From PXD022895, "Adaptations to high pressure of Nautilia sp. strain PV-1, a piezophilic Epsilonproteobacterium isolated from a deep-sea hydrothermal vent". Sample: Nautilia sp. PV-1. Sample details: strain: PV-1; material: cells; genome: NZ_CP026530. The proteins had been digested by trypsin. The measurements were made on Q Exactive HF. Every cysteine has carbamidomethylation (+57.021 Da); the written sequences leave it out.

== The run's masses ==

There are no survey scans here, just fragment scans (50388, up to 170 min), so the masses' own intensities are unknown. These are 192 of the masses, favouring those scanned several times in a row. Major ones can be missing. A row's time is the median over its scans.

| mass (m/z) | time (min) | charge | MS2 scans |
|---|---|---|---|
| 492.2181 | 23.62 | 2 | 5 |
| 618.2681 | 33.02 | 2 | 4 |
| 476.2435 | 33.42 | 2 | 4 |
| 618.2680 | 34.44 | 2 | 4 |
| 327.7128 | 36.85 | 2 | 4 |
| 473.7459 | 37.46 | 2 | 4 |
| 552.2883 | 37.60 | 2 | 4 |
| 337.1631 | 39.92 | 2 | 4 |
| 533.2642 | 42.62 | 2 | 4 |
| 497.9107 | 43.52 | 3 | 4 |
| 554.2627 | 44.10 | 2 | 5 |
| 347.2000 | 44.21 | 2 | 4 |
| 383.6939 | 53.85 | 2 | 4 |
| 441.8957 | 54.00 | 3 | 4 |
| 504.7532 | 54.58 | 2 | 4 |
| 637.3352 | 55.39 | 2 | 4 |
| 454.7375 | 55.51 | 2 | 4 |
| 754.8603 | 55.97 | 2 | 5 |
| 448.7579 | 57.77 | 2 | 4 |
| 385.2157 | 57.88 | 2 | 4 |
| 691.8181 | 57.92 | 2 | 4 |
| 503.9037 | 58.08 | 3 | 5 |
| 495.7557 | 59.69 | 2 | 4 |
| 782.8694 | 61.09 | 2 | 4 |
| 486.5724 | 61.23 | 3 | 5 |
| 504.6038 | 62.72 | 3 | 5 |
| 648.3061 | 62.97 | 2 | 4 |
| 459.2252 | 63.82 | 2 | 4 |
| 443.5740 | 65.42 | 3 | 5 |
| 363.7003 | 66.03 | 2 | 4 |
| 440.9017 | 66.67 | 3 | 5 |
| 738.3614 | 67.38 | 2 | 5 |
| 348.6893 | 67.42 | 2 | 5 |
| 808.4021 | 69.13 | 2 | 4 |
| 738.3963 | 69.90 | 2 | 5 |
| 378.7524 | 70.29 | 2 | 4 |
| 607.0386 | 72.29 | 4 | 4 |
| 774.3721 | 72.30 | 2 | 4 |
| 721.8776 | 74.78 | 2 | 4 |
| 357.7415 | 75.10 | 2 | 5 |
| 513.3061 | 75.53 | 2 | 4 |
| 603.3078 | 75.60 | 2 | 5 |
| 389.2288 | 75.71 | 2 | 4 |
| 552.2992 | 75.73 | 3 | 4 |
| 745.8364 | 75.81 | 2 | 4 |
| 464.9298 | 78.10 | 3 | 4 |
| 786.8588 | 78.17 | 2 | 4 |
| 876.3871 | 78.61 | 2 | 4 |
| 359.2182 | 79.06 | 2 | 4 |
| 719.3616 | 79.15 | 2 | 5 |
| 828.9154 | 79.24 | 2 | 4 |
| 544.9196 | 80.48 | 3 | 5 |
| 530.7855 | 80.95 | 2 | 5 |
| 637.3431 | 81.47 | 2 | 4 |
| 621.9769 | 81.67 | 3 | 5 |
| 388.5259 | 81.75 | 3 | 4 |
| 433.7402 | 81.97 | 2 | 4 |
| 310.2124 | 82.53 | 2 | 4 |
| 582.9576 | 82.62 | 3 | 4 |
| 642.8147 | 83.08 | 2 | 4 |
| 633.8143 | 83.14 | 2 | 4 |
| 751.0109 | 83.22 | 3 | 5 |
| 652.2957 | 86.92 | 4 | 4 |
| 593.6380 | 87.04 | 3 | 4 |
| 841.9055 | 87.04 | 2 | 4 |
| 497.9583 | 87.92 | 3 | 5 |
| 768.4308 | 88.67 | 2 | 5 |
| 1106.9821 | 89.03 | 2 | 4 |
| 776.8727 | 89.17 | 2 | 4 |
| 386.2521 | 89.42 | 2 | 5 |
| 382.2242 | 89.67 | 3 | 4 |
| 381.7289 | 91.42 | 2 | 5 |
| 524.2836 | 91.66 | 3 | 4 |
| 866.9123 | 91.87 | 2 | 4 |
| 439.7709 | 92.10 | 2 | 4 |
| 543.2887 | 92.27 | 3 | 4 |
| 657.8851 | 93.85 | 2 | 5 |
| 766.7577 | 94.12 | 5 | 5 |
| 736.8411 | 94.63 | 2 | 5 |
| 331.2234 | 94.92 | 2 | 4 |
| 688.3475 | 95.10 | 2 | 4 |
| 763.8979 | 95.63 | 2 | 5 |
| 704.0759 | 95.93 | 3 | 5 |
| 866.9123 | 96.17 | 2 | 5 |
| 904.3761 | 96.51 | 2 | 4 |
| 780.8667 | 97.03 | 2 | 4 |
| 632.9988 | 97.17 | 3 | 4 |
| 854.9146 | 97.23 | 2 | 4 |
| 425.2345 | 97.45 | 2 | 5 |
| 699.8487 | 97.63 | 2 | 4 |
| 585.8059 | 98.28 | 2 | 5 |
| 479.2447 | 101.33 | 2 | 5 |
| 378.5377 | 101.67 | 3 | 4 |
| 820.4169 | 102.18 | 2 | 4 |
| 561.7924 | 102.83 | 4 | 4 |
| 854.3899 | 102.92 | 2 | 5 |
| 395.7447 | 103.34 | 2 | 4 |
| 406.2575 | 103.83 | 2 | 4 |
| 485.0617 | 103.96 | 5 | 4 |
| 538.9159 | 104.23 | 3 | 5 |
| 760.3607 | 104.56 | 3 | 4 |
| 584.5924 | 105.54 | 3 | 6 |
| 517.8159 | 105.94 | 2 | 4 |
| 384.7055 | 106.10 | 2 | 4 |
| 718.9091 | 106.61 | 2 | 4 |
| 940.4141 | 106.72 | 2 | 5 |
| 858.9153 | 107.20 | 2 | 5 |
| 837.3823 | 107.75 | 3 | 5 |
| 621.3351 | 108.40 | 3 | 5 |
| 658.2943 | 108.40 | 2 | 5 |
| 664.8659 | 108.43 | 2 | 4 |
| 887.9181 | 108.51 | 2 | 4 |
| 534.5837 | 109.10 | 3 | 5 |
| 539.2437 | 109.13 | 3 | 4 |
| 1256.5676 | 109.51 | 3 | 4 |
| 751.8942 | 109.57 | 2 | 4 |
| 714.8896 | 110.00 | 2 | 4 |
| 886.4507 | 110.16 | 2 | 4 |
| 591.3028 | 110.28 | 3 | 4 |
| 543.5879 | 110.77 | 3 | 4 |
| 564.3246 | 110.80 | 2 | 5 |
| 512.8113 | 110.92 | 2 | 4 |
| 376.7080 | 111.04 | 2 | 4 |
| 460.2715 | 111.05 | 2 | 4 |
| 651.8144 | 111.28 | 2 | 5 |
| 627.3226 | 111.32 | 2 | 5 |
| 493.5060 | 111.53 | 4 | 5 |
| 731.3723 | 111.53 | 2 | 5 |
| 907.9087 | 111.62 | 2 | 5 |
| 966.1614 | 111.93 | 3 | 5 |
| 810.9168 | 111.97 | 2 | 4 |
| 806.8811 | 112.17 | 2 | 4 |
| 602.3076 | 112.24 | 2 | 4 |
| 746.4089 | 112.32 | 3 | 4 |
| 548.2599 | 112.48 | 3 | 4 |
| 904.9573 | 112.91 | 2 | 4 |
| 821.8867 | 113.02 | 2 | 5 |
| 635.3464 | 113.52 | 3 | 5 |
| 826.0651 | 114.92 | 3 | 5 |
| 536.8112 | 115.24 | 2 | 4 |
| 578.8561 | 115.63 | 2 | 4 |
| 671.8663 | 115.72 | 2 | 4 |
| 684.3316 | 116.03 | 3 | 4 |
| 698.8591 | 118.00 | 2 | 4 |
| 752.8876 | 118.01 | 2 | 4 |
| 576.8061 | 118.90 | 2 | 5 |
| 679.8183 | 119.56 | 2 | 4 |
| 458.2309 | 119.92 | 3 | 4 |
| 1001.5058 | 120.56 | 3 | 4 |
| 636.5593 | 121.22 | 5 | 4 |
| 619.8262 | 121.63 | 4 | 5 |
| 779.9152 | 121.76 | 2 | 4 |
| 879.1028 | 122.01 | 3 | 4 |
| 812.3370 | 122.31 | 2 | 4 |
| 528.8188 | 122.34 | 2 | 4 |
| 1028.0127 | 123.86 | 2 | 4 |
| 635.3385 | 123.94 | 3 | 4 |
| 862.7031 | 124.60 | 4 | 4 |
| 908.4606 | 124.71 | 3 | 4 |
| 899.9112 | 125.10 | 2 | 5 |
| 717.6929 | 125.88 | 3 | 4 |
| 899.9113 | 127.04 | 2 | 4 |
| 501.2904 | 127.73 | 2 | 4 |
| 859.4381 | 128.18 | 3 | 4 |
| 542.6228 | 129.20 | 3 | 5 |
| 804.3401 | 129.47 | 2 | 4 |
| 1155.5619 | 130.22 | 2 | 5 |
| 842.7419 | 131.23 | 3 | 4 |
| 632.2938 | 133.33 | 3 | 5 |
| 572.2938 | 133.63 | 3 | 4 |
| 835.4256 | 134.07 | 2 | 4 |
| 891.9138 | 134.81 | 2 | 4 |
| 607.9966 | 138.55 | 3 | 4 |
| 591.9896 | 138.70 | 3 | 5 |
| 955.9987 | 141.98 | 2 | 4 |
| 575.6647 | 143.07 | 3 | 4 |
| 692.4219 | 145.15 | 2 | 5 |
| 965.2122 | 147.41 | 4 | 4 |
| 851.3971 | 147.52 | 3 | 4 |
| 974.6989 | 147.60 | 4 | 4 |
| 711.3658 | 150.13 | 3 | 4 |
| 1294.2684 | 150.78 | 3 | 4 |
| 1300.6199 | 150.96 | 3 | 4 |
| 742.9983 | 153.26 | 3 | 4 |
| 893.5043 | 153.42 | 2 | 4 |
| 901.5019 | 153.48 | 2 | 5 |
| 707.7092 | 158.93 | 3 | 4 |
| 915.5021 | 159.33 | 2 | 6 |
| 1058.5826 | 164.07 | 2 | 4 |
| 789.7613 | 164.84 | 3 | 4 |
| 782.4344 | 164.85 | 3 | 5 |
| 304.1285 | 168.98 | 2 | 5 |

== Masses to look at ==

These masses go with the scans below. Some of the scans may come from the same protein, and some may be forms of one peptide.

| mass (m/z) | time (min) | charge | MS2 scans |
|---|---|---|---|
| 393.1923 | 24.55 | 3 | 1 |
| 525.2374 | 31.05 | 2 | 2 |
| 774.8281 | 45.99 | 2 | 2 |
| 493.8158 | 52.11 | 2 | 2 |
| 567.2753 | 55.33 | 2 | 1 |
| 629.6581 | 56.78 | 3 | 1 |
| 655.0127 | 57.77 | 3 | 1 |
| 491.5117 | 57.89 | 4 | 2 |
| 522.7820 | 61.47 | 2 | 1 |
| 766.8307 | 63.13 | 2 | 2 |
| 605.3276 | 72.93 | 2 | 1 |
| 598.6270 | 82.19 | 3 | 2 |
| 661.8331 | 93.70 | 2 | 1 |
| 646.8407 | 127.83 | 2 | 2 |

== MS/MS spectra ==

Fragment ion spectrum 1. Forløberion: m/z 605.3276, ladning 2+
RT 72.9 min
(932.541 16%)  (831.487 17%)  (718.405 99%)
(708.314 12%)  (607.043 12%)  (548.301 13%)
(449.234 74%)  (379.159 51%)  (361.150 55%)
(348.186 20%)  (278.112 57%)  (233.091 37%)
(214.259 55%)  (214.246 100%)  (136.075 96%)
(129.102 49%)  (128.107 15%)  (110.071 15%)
Candidates, best first: {"YNTLIGVTGSGK": "confident"}
Explained peaks: y1-H2O = 129.102, Y immonium = 136.075, b2 = 278.112, y4 = 348.186, b3-H2O = 361.150, b3 = 379.159, y5 = 449.234, y6 = 548.301, y8 = 718.405, y9 = 831.487, y10 = 932.541

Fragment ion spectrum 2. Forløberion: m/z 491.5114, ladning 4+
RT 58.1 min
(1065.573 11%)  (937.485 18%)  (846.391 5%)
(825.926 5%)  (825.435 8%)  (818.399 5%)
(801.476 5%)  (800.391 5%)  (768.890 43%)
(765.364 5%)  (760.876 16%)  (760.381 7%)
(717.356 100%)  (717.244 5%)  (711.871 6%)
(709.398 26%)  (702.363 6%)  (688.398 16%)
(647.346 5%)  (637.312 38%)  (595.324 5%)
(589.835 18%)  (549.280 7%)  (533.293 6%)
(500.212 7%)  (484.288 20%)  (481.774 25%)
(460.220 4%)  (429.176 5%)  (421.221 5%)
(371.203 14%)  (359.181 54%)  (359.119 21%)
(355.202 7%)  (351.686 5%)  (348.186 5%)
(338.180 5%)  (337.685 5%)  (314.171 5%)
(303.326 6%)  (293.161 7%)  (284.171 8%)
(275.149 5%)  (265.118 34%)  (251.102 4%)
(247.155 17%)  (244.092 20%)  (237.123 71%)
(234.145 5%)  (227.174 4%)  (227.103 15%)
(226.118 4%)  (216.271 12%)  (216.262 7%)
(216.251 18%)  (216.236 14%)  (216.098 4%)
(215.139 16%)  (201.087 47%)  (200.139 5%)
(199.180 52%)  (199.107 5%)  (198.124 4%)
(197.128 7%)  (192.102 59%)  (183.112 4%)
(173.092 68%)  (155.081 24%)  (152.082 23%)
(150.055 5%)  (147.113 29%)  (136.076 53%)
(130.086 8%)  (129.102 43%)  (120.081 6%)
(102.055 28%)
Candidates, best first: {"AEIINEDIKNNPQLSHK": "confident"}
Explained peaks: E immonium = 102.055, y1-H2O = 129.102, y1-NH3 = 130.086, y1 = 147.113, a2 = 173.092, b2 = 201.087, y7^3 = 275.149, y2 = 284.171, b3 = 314.171, internal-LSH = 338.180, y6^2 = 355.202, internal-NED = 359.119, y3 = 371.203, y4 = 484.288, y9^2 = 533.293, y10^2 = 589.835, y5-NH3 = 595.324, y11^2 = 647.346, y6 = 709.398, y12^2 = 711.871, y13-NH3^2 = 760.381, y13^2 = 768.890, y14^2 = 825.435, y8 = 937.485, y9 = 1065.573

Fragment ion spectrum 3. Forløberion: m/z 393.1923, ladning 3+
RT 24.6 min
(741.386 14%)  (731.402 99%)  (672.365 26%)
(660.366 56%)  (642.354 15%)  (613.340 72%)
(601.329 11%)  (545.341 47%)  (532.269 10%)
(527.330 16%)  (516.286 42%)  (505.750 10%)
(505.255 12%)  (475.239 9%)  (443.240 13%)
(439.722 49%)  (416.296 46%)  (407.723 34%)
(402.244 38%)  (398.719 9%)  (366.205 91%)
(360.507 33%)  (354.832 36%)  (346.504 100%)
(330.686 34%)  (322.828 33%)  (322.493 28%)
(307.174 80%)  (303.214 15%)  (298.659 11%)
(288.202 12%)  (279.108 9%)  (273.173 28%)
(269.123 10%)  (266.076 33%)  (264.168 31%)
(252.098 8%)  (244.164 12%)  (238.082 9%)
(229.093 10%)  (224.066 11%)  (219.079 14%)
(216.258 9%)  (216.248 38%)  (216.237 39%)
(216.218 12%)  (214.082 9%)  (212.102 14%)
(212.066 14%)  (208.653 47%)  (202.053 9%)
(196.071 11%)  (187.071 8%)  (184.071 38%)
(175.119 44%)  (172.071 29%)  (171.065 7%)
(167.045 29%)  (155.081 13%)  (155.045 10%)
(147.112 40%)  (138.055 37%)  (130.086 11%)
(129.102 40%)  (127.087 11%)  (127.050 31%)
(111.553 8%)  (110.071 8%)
Candidates, best first: {"NNAM[Oxidation]ADEIRK": "confident"}
Explained peaks: y1-H2O = 129.102, y1-NH3 = 130.086, y1 = 147.112, y3^2 = 208.653, b2-NH3 = 212.066, b2 = 229.093, y4-H2O^2 = 264.168, y4^2 = 273.173, y2 = 303.214, y5^2 = 330.686, y6^2 = 366.205, y7-CH4SO^2 = 407.723, y3 = 416.296, y7^2 = 439.722, y8-CH4SO^2 = 443.240, y8^2 = 475.239, y4-H2O = 527.330, y4 = 545.341, y5-H2O = 642.354, y5 = 660.366, y6 = 731.402

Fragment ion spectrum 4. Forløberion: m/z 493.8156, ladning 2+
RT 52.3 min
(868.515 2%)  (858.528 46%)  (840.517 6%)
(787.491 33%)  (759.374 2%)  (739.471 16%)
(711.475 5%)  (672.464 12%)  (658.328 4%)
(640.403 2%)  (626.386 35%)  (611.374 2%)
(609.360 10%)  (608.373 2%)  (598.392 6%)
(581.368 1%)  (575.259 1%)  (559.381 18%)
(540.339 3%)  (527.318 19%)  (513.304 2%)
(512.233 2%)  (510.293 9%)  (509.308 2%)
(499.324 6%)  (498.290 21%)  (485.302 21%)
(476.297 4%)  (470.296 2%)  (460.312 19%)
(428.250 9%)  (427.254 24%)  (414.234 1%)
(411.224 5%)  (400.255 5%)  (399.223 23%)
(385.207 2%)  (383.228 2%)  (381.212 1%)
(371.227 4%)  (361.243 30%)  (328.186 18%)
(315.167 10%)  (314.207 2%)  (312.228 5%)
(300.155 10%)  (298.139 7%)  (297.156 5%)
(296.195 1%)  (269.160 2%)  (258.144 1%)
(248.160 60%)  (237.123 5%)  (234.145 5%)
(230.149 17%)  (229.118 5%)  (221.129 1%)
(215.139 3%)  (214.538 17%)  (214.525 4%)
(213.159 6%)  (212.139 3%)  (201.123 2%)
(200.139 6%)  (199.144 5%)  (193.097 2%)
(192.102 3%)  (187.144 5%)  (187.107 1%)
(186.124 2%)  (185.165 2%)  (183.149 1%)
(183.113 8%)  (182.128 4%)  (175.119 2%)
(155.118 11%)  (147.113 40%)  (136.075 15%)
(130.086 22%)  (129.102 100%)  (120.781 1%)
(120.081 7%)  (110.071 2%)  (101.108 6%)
Candidates, best first: {"KADIVVITK": "confident"}
Explained peaks: a1 = 101.108, y1-H2O = 129.102, y1-NH3 = 130.086, y1 = 147.113, b2-H2O = 182.128, b2-NH3 = 183.113, internal-IV-CO = 185.165, internal-IT-CO = 187.144, internal-VV = 199.144, b2 = 200.139, internal-DI-CO = 201.123, internal-IV = 213.159, internal-IT = 215.139, internal-DI = 229.118, y2-H2O = 230.149, y2 = 248.160, internal-VIT-H2O = 296.195, b3-H2O = 297.156, b3-NH3 = 298.139, internal-ADI = 300.155, internal-IVV = 312.228, internal-VIT = 314.207, b3 = 315.167, internal-DIV = 328.186, y3 = 361.243, internal-ADIV = 399.223, a4 = 400.255, b4-NH3 = 411.224, internal-DIVV = 427.254, b4 = 428.250, y4 = 460.312, prec-NH3^2 = 485.302, a5 = 499.324, b5-H2O = 509.308, b5-NH3 = 510.293, b5 = 527.318, y5 = 559.381, a6 = 598.392, b6-H2O = 608.373, b6-NH3 = 609.360, b6 = 626.386, y6 = 672.464, a7 = 711.475, b7 = 739.471, y7 = 787.491, b8 = 840.517, y8 = 858.528

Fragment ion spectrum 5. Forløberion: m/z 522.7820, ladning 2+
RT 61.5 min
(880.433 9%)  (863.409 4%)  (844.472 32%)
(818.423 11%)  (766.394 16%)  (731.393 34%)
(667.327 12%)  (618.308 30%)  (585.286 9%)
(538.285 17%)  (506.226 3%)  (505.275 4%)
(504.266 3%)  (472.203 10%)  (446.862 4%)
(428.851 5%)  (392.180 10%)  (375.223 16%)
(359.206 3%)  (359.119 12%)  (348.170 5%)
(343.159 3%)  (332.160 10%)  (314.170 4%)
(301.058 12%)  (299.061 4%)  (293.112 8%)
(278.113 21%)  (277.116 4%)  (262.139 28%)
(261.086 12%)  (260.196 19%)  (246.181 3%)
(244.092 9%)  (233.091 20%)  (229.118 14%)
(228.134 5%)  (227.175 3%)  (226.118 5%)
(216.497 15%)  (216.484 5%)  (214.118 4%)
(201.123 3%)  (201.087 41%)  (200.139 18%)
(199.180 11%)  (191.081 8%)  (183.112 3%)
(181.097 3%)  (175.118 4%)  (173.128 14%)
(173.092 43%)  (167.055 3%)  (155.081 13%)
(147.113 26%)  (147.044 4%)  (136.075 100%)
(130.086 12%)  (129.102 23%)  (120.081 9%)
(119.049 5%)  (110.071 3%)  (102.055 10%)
Against scan 2, this peptide measures about 918.47 Da lighter. Shared peaks include that scan's b2, b3 and y1.
Candidates, best first: {"AEIINEDIK": "confident"}
Explained peaks: E immonium = 102.055, y1-H2O = 129.102, y1-NH3 = 130.086, y1 = 147.113, a2 = 173.092, b2 = 201.087, y2 = 260.196, b3 = 314.170, internal-NED = 359.119, y3 = 375.223, internal-INED = 472.203, y4 = 504.266, y5 = 618.308, y6 = 731.393, y7 = 844.472, b8-H2O = 880.433
Likely co-fragmented peptide: YNVEYIDK/2 at m/z 522.26, with y2 = 262.139, b2 = 278.113, b4 = 506.226, y4 = 538.285, y5 = 667.327, y6 = 766.394

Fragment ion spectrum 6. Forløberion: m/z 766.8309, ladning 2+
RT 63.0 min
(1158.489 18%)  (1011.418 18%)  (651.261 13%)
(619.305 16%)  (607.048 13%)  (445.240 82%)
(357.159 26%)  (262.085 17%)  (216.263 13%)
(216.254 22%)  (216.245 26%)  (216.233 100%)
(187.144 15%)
Candidates, best first: {"ITCFNMM[Oxidation]SSPGSGK": "possible", "ITCFNM[Oxidation]MSSPGSGK": "possible"}
Explained peaks under the best match: a2 = 187.144, internal-TC = 262.085, b3-H2O = 357.159, y5 = 445.240, y7 = 619.305, y12-NH3^2 = 651.261, y10 = 1011.418, y11 = 1158.489

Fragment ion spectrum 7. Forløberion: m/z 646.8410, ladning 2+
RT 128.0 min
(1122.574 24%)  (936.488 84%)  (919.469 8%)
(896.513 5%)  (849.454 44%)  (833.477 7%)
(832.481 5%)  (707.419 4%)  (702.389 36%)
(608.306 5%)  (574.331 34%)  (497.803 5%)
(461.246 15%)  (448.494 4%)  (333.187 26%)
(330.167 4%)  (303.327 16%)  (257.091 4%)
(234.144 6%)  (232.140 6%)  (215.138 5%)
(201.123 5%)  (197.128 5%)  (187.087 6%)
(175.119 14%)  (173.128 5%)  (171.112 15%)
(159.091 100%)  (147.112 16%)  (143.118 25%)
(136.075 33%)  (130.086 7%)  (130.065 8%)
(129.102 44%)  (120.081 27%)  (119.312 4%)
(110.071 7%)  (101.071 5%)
Candidates, best first: {"GIWSFQLQTGR": "confident"}
Explained peaks: Q immonium = 101.071, F immonium = 120.081, a2 = 143.118, W immonium = 159.091, b2 = 171.112, y1 = 175.119, y2 = 232.140, y3 = 333.187, y4 = 461.246, y5 = 574.331, y6 = 702.389, y7 = 849.454, y8-NH3 = 919.469, y8 = 936.488, y9 = 1122.574

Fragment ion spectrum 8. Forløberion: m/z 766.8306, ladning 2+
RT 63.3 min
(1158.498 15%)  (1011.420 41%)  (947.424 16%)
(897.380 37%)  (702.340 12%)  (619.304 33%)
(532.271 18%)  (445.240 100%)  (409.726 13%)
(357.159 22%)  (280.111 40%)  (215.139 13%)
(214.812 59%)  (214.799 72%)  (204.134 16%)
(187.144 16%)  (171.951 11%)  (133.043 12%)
Candidates, best first: {"ITCFNMM[Oxidation]SSPGSGK": "likely", "ITCFNM[Oxidation]MSSPGSGK": "unlikely"}
Explained peaks under the best match: C(cam) immonium = 133.043, a2 = 187.144, y2 = 204.134, b2 = 215.139, b3-H2O = 357.159, y5 = 445.240, y6 = 532.271, y7 = 619.304, y8-CH4SO = 702.340, y9 = 897.380, y10-CH4SO = 947.424, y10 = 1011.420, y11 = 1158.498

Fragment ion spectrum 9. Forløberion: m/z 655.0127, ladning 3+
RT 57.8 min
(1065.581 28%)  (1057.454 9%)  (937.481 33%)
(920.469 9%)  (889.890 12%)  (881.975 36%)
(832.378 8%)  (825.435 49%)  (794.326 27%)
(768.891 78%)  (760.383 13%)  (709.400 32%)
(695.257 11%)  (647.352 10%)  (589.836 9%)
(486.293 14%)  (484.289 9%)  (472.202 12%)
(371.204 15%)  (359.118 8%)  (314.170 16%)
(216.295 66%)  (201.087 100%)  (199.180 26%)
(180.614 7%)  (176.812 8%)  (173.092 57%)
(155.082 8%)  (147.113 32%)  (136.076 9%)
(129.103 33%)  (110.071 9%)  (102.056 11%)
Same neutral mass as scan 2, in a different charge state and at about the same time. Shared peaks include that scan's y4, y6, y8, y9, y10^2, y11^2, y13^2 and y14^2.
Candidates, best first: {"AEIINEDIKNNPQLSHK": "confident"}
Explained peaks: E immonium = 102.056, H immonium = 110.071, y1-H2O = 129.103, y1 = 147.113, a2 = 173.092, b2 = 201.087, b3 = 314.170, internal-NED = 359.118, y3 = 371.204, internal-INED = 472.202, y4 = 484.289, y10^2 = 589.836, y11^2 = 647.352, y6 = 709.400, y13-NH3^2 = 760.383, y13^2 = 768.891, y14^2 = 825.435, y15^2 = 881.975, y8 = 937.481, y9 = 1065.581

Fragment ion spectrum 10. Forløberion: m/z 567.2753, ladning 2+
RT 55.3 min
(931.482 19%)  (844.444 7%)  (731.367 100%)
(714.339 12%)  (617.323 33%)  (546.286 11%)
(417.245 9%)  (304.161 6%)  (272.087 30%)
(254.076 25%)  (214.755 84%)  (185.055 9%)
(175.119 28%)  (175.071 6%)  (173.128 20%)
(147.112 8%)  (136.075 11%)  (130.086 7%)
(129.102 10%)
Candidates, best first: {"DSSINAELER": "confident"}
Explained peaks: a2 = 175.071, y1 = 175.119, b2-H2O = 185.055, b3-H2O = 272.087, y2 = 304.161, y3 = 417.245, y4 = 546.286, y5 = 617.323, y6-NH3 = 714.339, y6 = 731.367, y7 = 844.444, y8 = 931.482

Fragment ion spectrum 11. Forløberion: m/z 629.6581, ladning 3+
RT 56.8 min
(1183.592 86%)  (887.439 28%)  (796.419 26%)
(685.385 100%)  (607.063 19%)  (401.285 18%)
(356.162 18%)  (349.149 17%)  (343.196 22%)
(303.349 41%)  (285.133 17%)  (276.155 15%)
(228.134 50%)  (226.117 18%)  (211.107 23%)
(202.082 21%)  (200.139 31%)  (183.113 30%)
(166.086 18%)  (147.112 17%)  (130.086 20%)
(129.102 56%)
Candidates, best first: {"LNSNFKPTGDQPQAIEK": "probable"}
Explained peaks: y1-H2O = 129.102, y1-NH3 = 130.086, y1 = 147.112, a2 = 200.139, internal-NS = 202.082, b2-NH3 = 211.107, internal-QP = 226.117, b2 = 228.134, y2 = 276.155, y6^2 = 343.196, internal-SNF = 349.149, y6 = 685.385, y7-NH3 = 796.419, y16^2 = 887.439, y11 = 1183.592

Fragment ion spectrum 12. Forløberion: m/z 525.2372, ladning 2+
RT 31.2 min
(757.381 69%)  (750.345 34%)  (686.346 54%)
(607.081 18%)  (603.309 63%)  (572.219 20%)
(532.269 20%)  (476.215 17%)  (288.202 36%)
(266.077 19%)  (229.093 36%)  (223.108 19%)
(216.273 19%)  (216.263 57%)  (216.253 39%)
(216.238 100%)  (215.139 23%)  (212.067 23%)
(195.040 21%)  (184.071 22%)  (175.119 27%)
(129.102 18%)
Relative to scan 3, this peptide measures about 128.10 Da lighter. The peaks in common include that scan's b2. Moved by the same mass: scan 3's y2 to 175.119 (y1 here), y3 to 288.202 (y2 here), y5 to 532.269 (y4 here), y6 to 603.309 (y5 here).
Candidates, best first: {"NNAM[Oxidation]ADEIR": "confident"}
Explained peaks: y1 = 175.119, b2-NH3 = 212.067, b2 = 229.093, y2 = 288.202, y4 = 532.269, y5 = 603.309, y6-CH4SO = 686.346, y6 = 750.345, y7-CH4SO = 757.381

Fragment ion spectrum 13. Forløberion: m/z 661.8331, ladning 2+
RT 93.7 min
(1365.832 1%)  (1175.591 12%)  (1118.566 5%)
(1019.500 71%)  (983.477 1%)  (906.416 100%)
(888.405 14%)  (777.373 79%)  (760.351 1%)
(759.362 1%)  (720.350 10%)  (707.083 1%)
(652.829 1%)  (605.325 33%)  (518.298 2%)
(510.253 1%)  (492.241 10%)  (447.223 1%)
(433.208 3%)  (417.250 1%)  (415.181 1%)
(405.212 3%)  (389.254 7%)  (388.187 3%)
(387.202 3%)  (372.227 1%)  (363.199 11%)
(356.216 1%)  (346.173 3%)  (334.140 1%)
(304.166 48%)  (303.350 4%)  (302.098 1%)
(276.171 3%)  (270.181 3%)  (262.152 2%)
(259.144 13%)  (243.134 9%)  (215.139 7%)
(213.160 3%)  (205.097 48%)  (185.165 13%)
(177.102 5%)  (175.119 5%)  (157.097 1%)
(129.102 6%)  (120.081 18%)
Candidates, best first: {"FGVIEGDLETSR": "confident"}
Explained peaks: F immonium = 120.081, internal-GV-CO = 129.102, internal-GV = 157.097, y1 = 175.119, a2 = 177.102, internal-VI-CO = 185.165, b2 = 205.097, internal-VI = 213.160, internal-IE-CO = 215.139, internal-IE = 243.134, y2 = 262.152, internal-GVI = 270.181, a3 = 276.171, internal-EGD = 302.098, b3 = 304.166, y3-NH3 = 346.173, y3 = 363.199, a4 = 389.254, internal-IEGD = 415.181, b4 = 417.250, y4 = 492.241, y9^2 = 510.253, y5 = 605.325, prec-H2O^2 = 652.829, y6 = 720.350, y7-H2O = 759.362, y7-NH3 = 760.351, y7 = 777.373, y8-H2O = 888.405, y8 = 906.416, y9 = 1019.500, y10 = 1118.566, y11 = 1175.591

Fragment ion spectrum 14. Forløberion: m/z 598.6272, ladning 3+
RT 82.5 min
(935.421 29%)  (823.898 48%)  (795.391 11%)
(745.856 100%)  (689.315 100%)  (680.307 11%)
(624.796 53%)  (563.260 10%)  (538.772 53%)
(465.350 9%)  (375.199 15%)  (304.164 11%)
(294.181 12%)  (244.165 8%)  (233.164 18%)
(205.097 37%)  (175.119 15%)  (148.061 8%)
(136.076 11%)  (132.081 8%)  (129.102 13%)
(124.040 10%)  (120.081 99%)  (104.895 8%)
Compared with scan 13, this peptide measures about 471.21 Da heavier. The peaks in common include scan 13's b2, b3 and y1.
Candidates, best first: {"FGVIEGDLETSRDAER": "confident"}
Explained peaks: F immonium = 120.081, y1 = 175.119, b2 = 205.097, b3 = 304.164, y3 = 375.199, y9^2 = 538.772, y11^2 = 624.796, y12-H2O^2 = 680.307, y12^2 = 689.315, b14^2 = 745.856, y14^2 = 795.391, y15^2 = 823.898

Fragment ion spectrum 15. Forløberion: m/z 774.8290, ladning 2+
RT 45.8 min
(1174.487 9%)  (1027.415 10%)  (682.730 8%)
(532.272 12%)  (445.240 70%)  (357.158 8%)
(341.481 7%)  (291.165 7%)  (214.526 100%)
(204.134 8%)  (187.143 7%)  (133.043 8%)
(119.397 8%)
Candidates, best first: {"ITCFNM[Oxidation]M[Oxidation]SSPGSGK": "probable"}
Explained peaks: C(cam) immonium = 133.043, a2 = 187.143, y2 = 204.134, y3 = 291.165, b3-H2O = 357.158, y5 = 445.240, y6 = 532.272, y10 = 1027.415, y11 = 1174.487

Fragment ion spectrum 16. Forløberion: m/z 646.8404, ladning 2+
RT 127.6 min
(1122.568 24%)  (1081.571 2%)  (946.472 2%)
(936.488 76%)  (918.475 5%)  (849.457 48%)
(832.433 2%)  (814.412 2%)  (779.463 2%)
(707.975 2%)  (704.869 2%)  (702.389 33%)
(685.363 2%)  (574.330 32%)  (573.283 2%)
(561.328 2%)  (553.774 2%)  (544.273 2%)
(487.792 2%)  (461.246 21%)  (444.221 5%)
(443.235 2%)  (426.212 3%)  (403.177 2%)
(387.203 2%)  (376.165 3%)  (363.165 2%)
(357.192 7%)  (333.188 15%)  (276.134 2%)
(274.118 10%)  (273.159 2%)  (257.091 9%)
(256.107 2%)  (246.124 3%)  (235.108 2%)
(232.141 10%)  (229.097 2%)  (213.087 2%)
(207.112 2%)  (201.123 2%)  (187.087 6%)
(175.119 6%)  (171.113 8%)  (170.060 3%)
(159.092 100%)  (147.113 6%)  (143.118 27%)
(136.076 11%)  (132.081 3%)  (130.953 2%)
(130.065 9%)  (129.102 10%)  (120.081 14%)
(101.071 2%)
The same precursor as scan 7 and at about the same time. The peaks in common include scan 7's y2, y3, y4, y5, y6, y7, y8 and y9.
Candidates, best first: {"GIWSFQLQTGR": "confident"}
Explained peaks: Q immonium = 101.071, F immonium = 120.081, a2 = 143.118, W immonium = 159.092, b2 = 171.113, y1 = 175.119, internal-SF-CO = 207.112, y2 = 232.141, internal-SF = 235.108, internal-WS-CO = 246.124, internal-WS-H2O = 256.107, internal-WS = 274.118, internal-FQ = 276.134, y3 = 333.188, b3 = 357.192, internal-SFQ = 363.165, internal-IWS = 387.203, b4-H2O = 426.212, y4-H2O = 443.235, b4 = 444.221, y4 = 461.246, b5-H2O = 573.283, y5 = 574.330, y6-NH3 = 685.363, y6 = 702.389, b7 = 832.433, y7 = 849.457, y8-H2O = 918.475, y8 = 936.488, y9 = 1122.568

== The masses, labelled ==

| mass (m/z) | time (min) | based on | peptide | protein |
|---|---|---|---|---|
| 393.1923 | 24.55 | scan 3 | NNAM[Oxidation]ADEIRK | hypB |
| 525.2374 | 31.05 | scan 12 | NNAM[Oxidation]ADEIR | hypB |
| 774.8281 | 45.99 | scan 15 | ITCFNM[Oxidation]M[Oxidation]SSPGSGK | hypB |
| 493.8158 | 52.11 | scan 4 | KADIVVITK | hypB |
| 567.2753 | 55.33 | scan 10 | DSSINAELER | uvrB |
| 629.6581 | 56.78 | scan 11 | LNSNFKPTGDQPQAIEK | uvrB |
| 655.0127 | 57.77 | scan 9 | AEIINEDIKNNPQLSHK | hypB |
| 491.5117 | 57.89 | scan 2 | AEIINEDIKNNPQLSHK | hypB |
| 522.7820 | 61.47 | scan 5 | AEIINEDIK | hypB |
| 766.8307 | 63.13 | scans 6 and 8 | ITCFNMM[Oxidation]SSPGSGK (site uncertain) | hypB |
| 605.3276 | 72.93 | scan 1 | YNTLIGVTGSGK | uvrB |
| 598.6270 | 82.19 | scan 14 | FGVIEGDLETSRDAER | hypB |
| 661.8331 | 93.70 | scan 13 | FGVIEGDLETSR | hypB |
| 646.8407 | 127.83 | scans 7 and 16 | GIWSFQLQTGR | hypB |

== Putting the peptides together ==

- Scans 1, 10 and 11: 3 peptides of UvrABC system protein B (uvrB, B9LA74, Nautilia profundicola). These scans cover residues 4-20, 31-42 and 109-118 of its 676 residues.
- Scans 2, 3, 4, 5, 6, 7, 8, 9, 12, 13, 14, 15 and 16: 9 peptides of Hydrogenase accessory protein HypB (hypB, B9L932, Nautilia profundicola). These scans cover residues 2-18, 29-38, 45-58, 73-88, 93-103 and 170-178 of its 236 residues.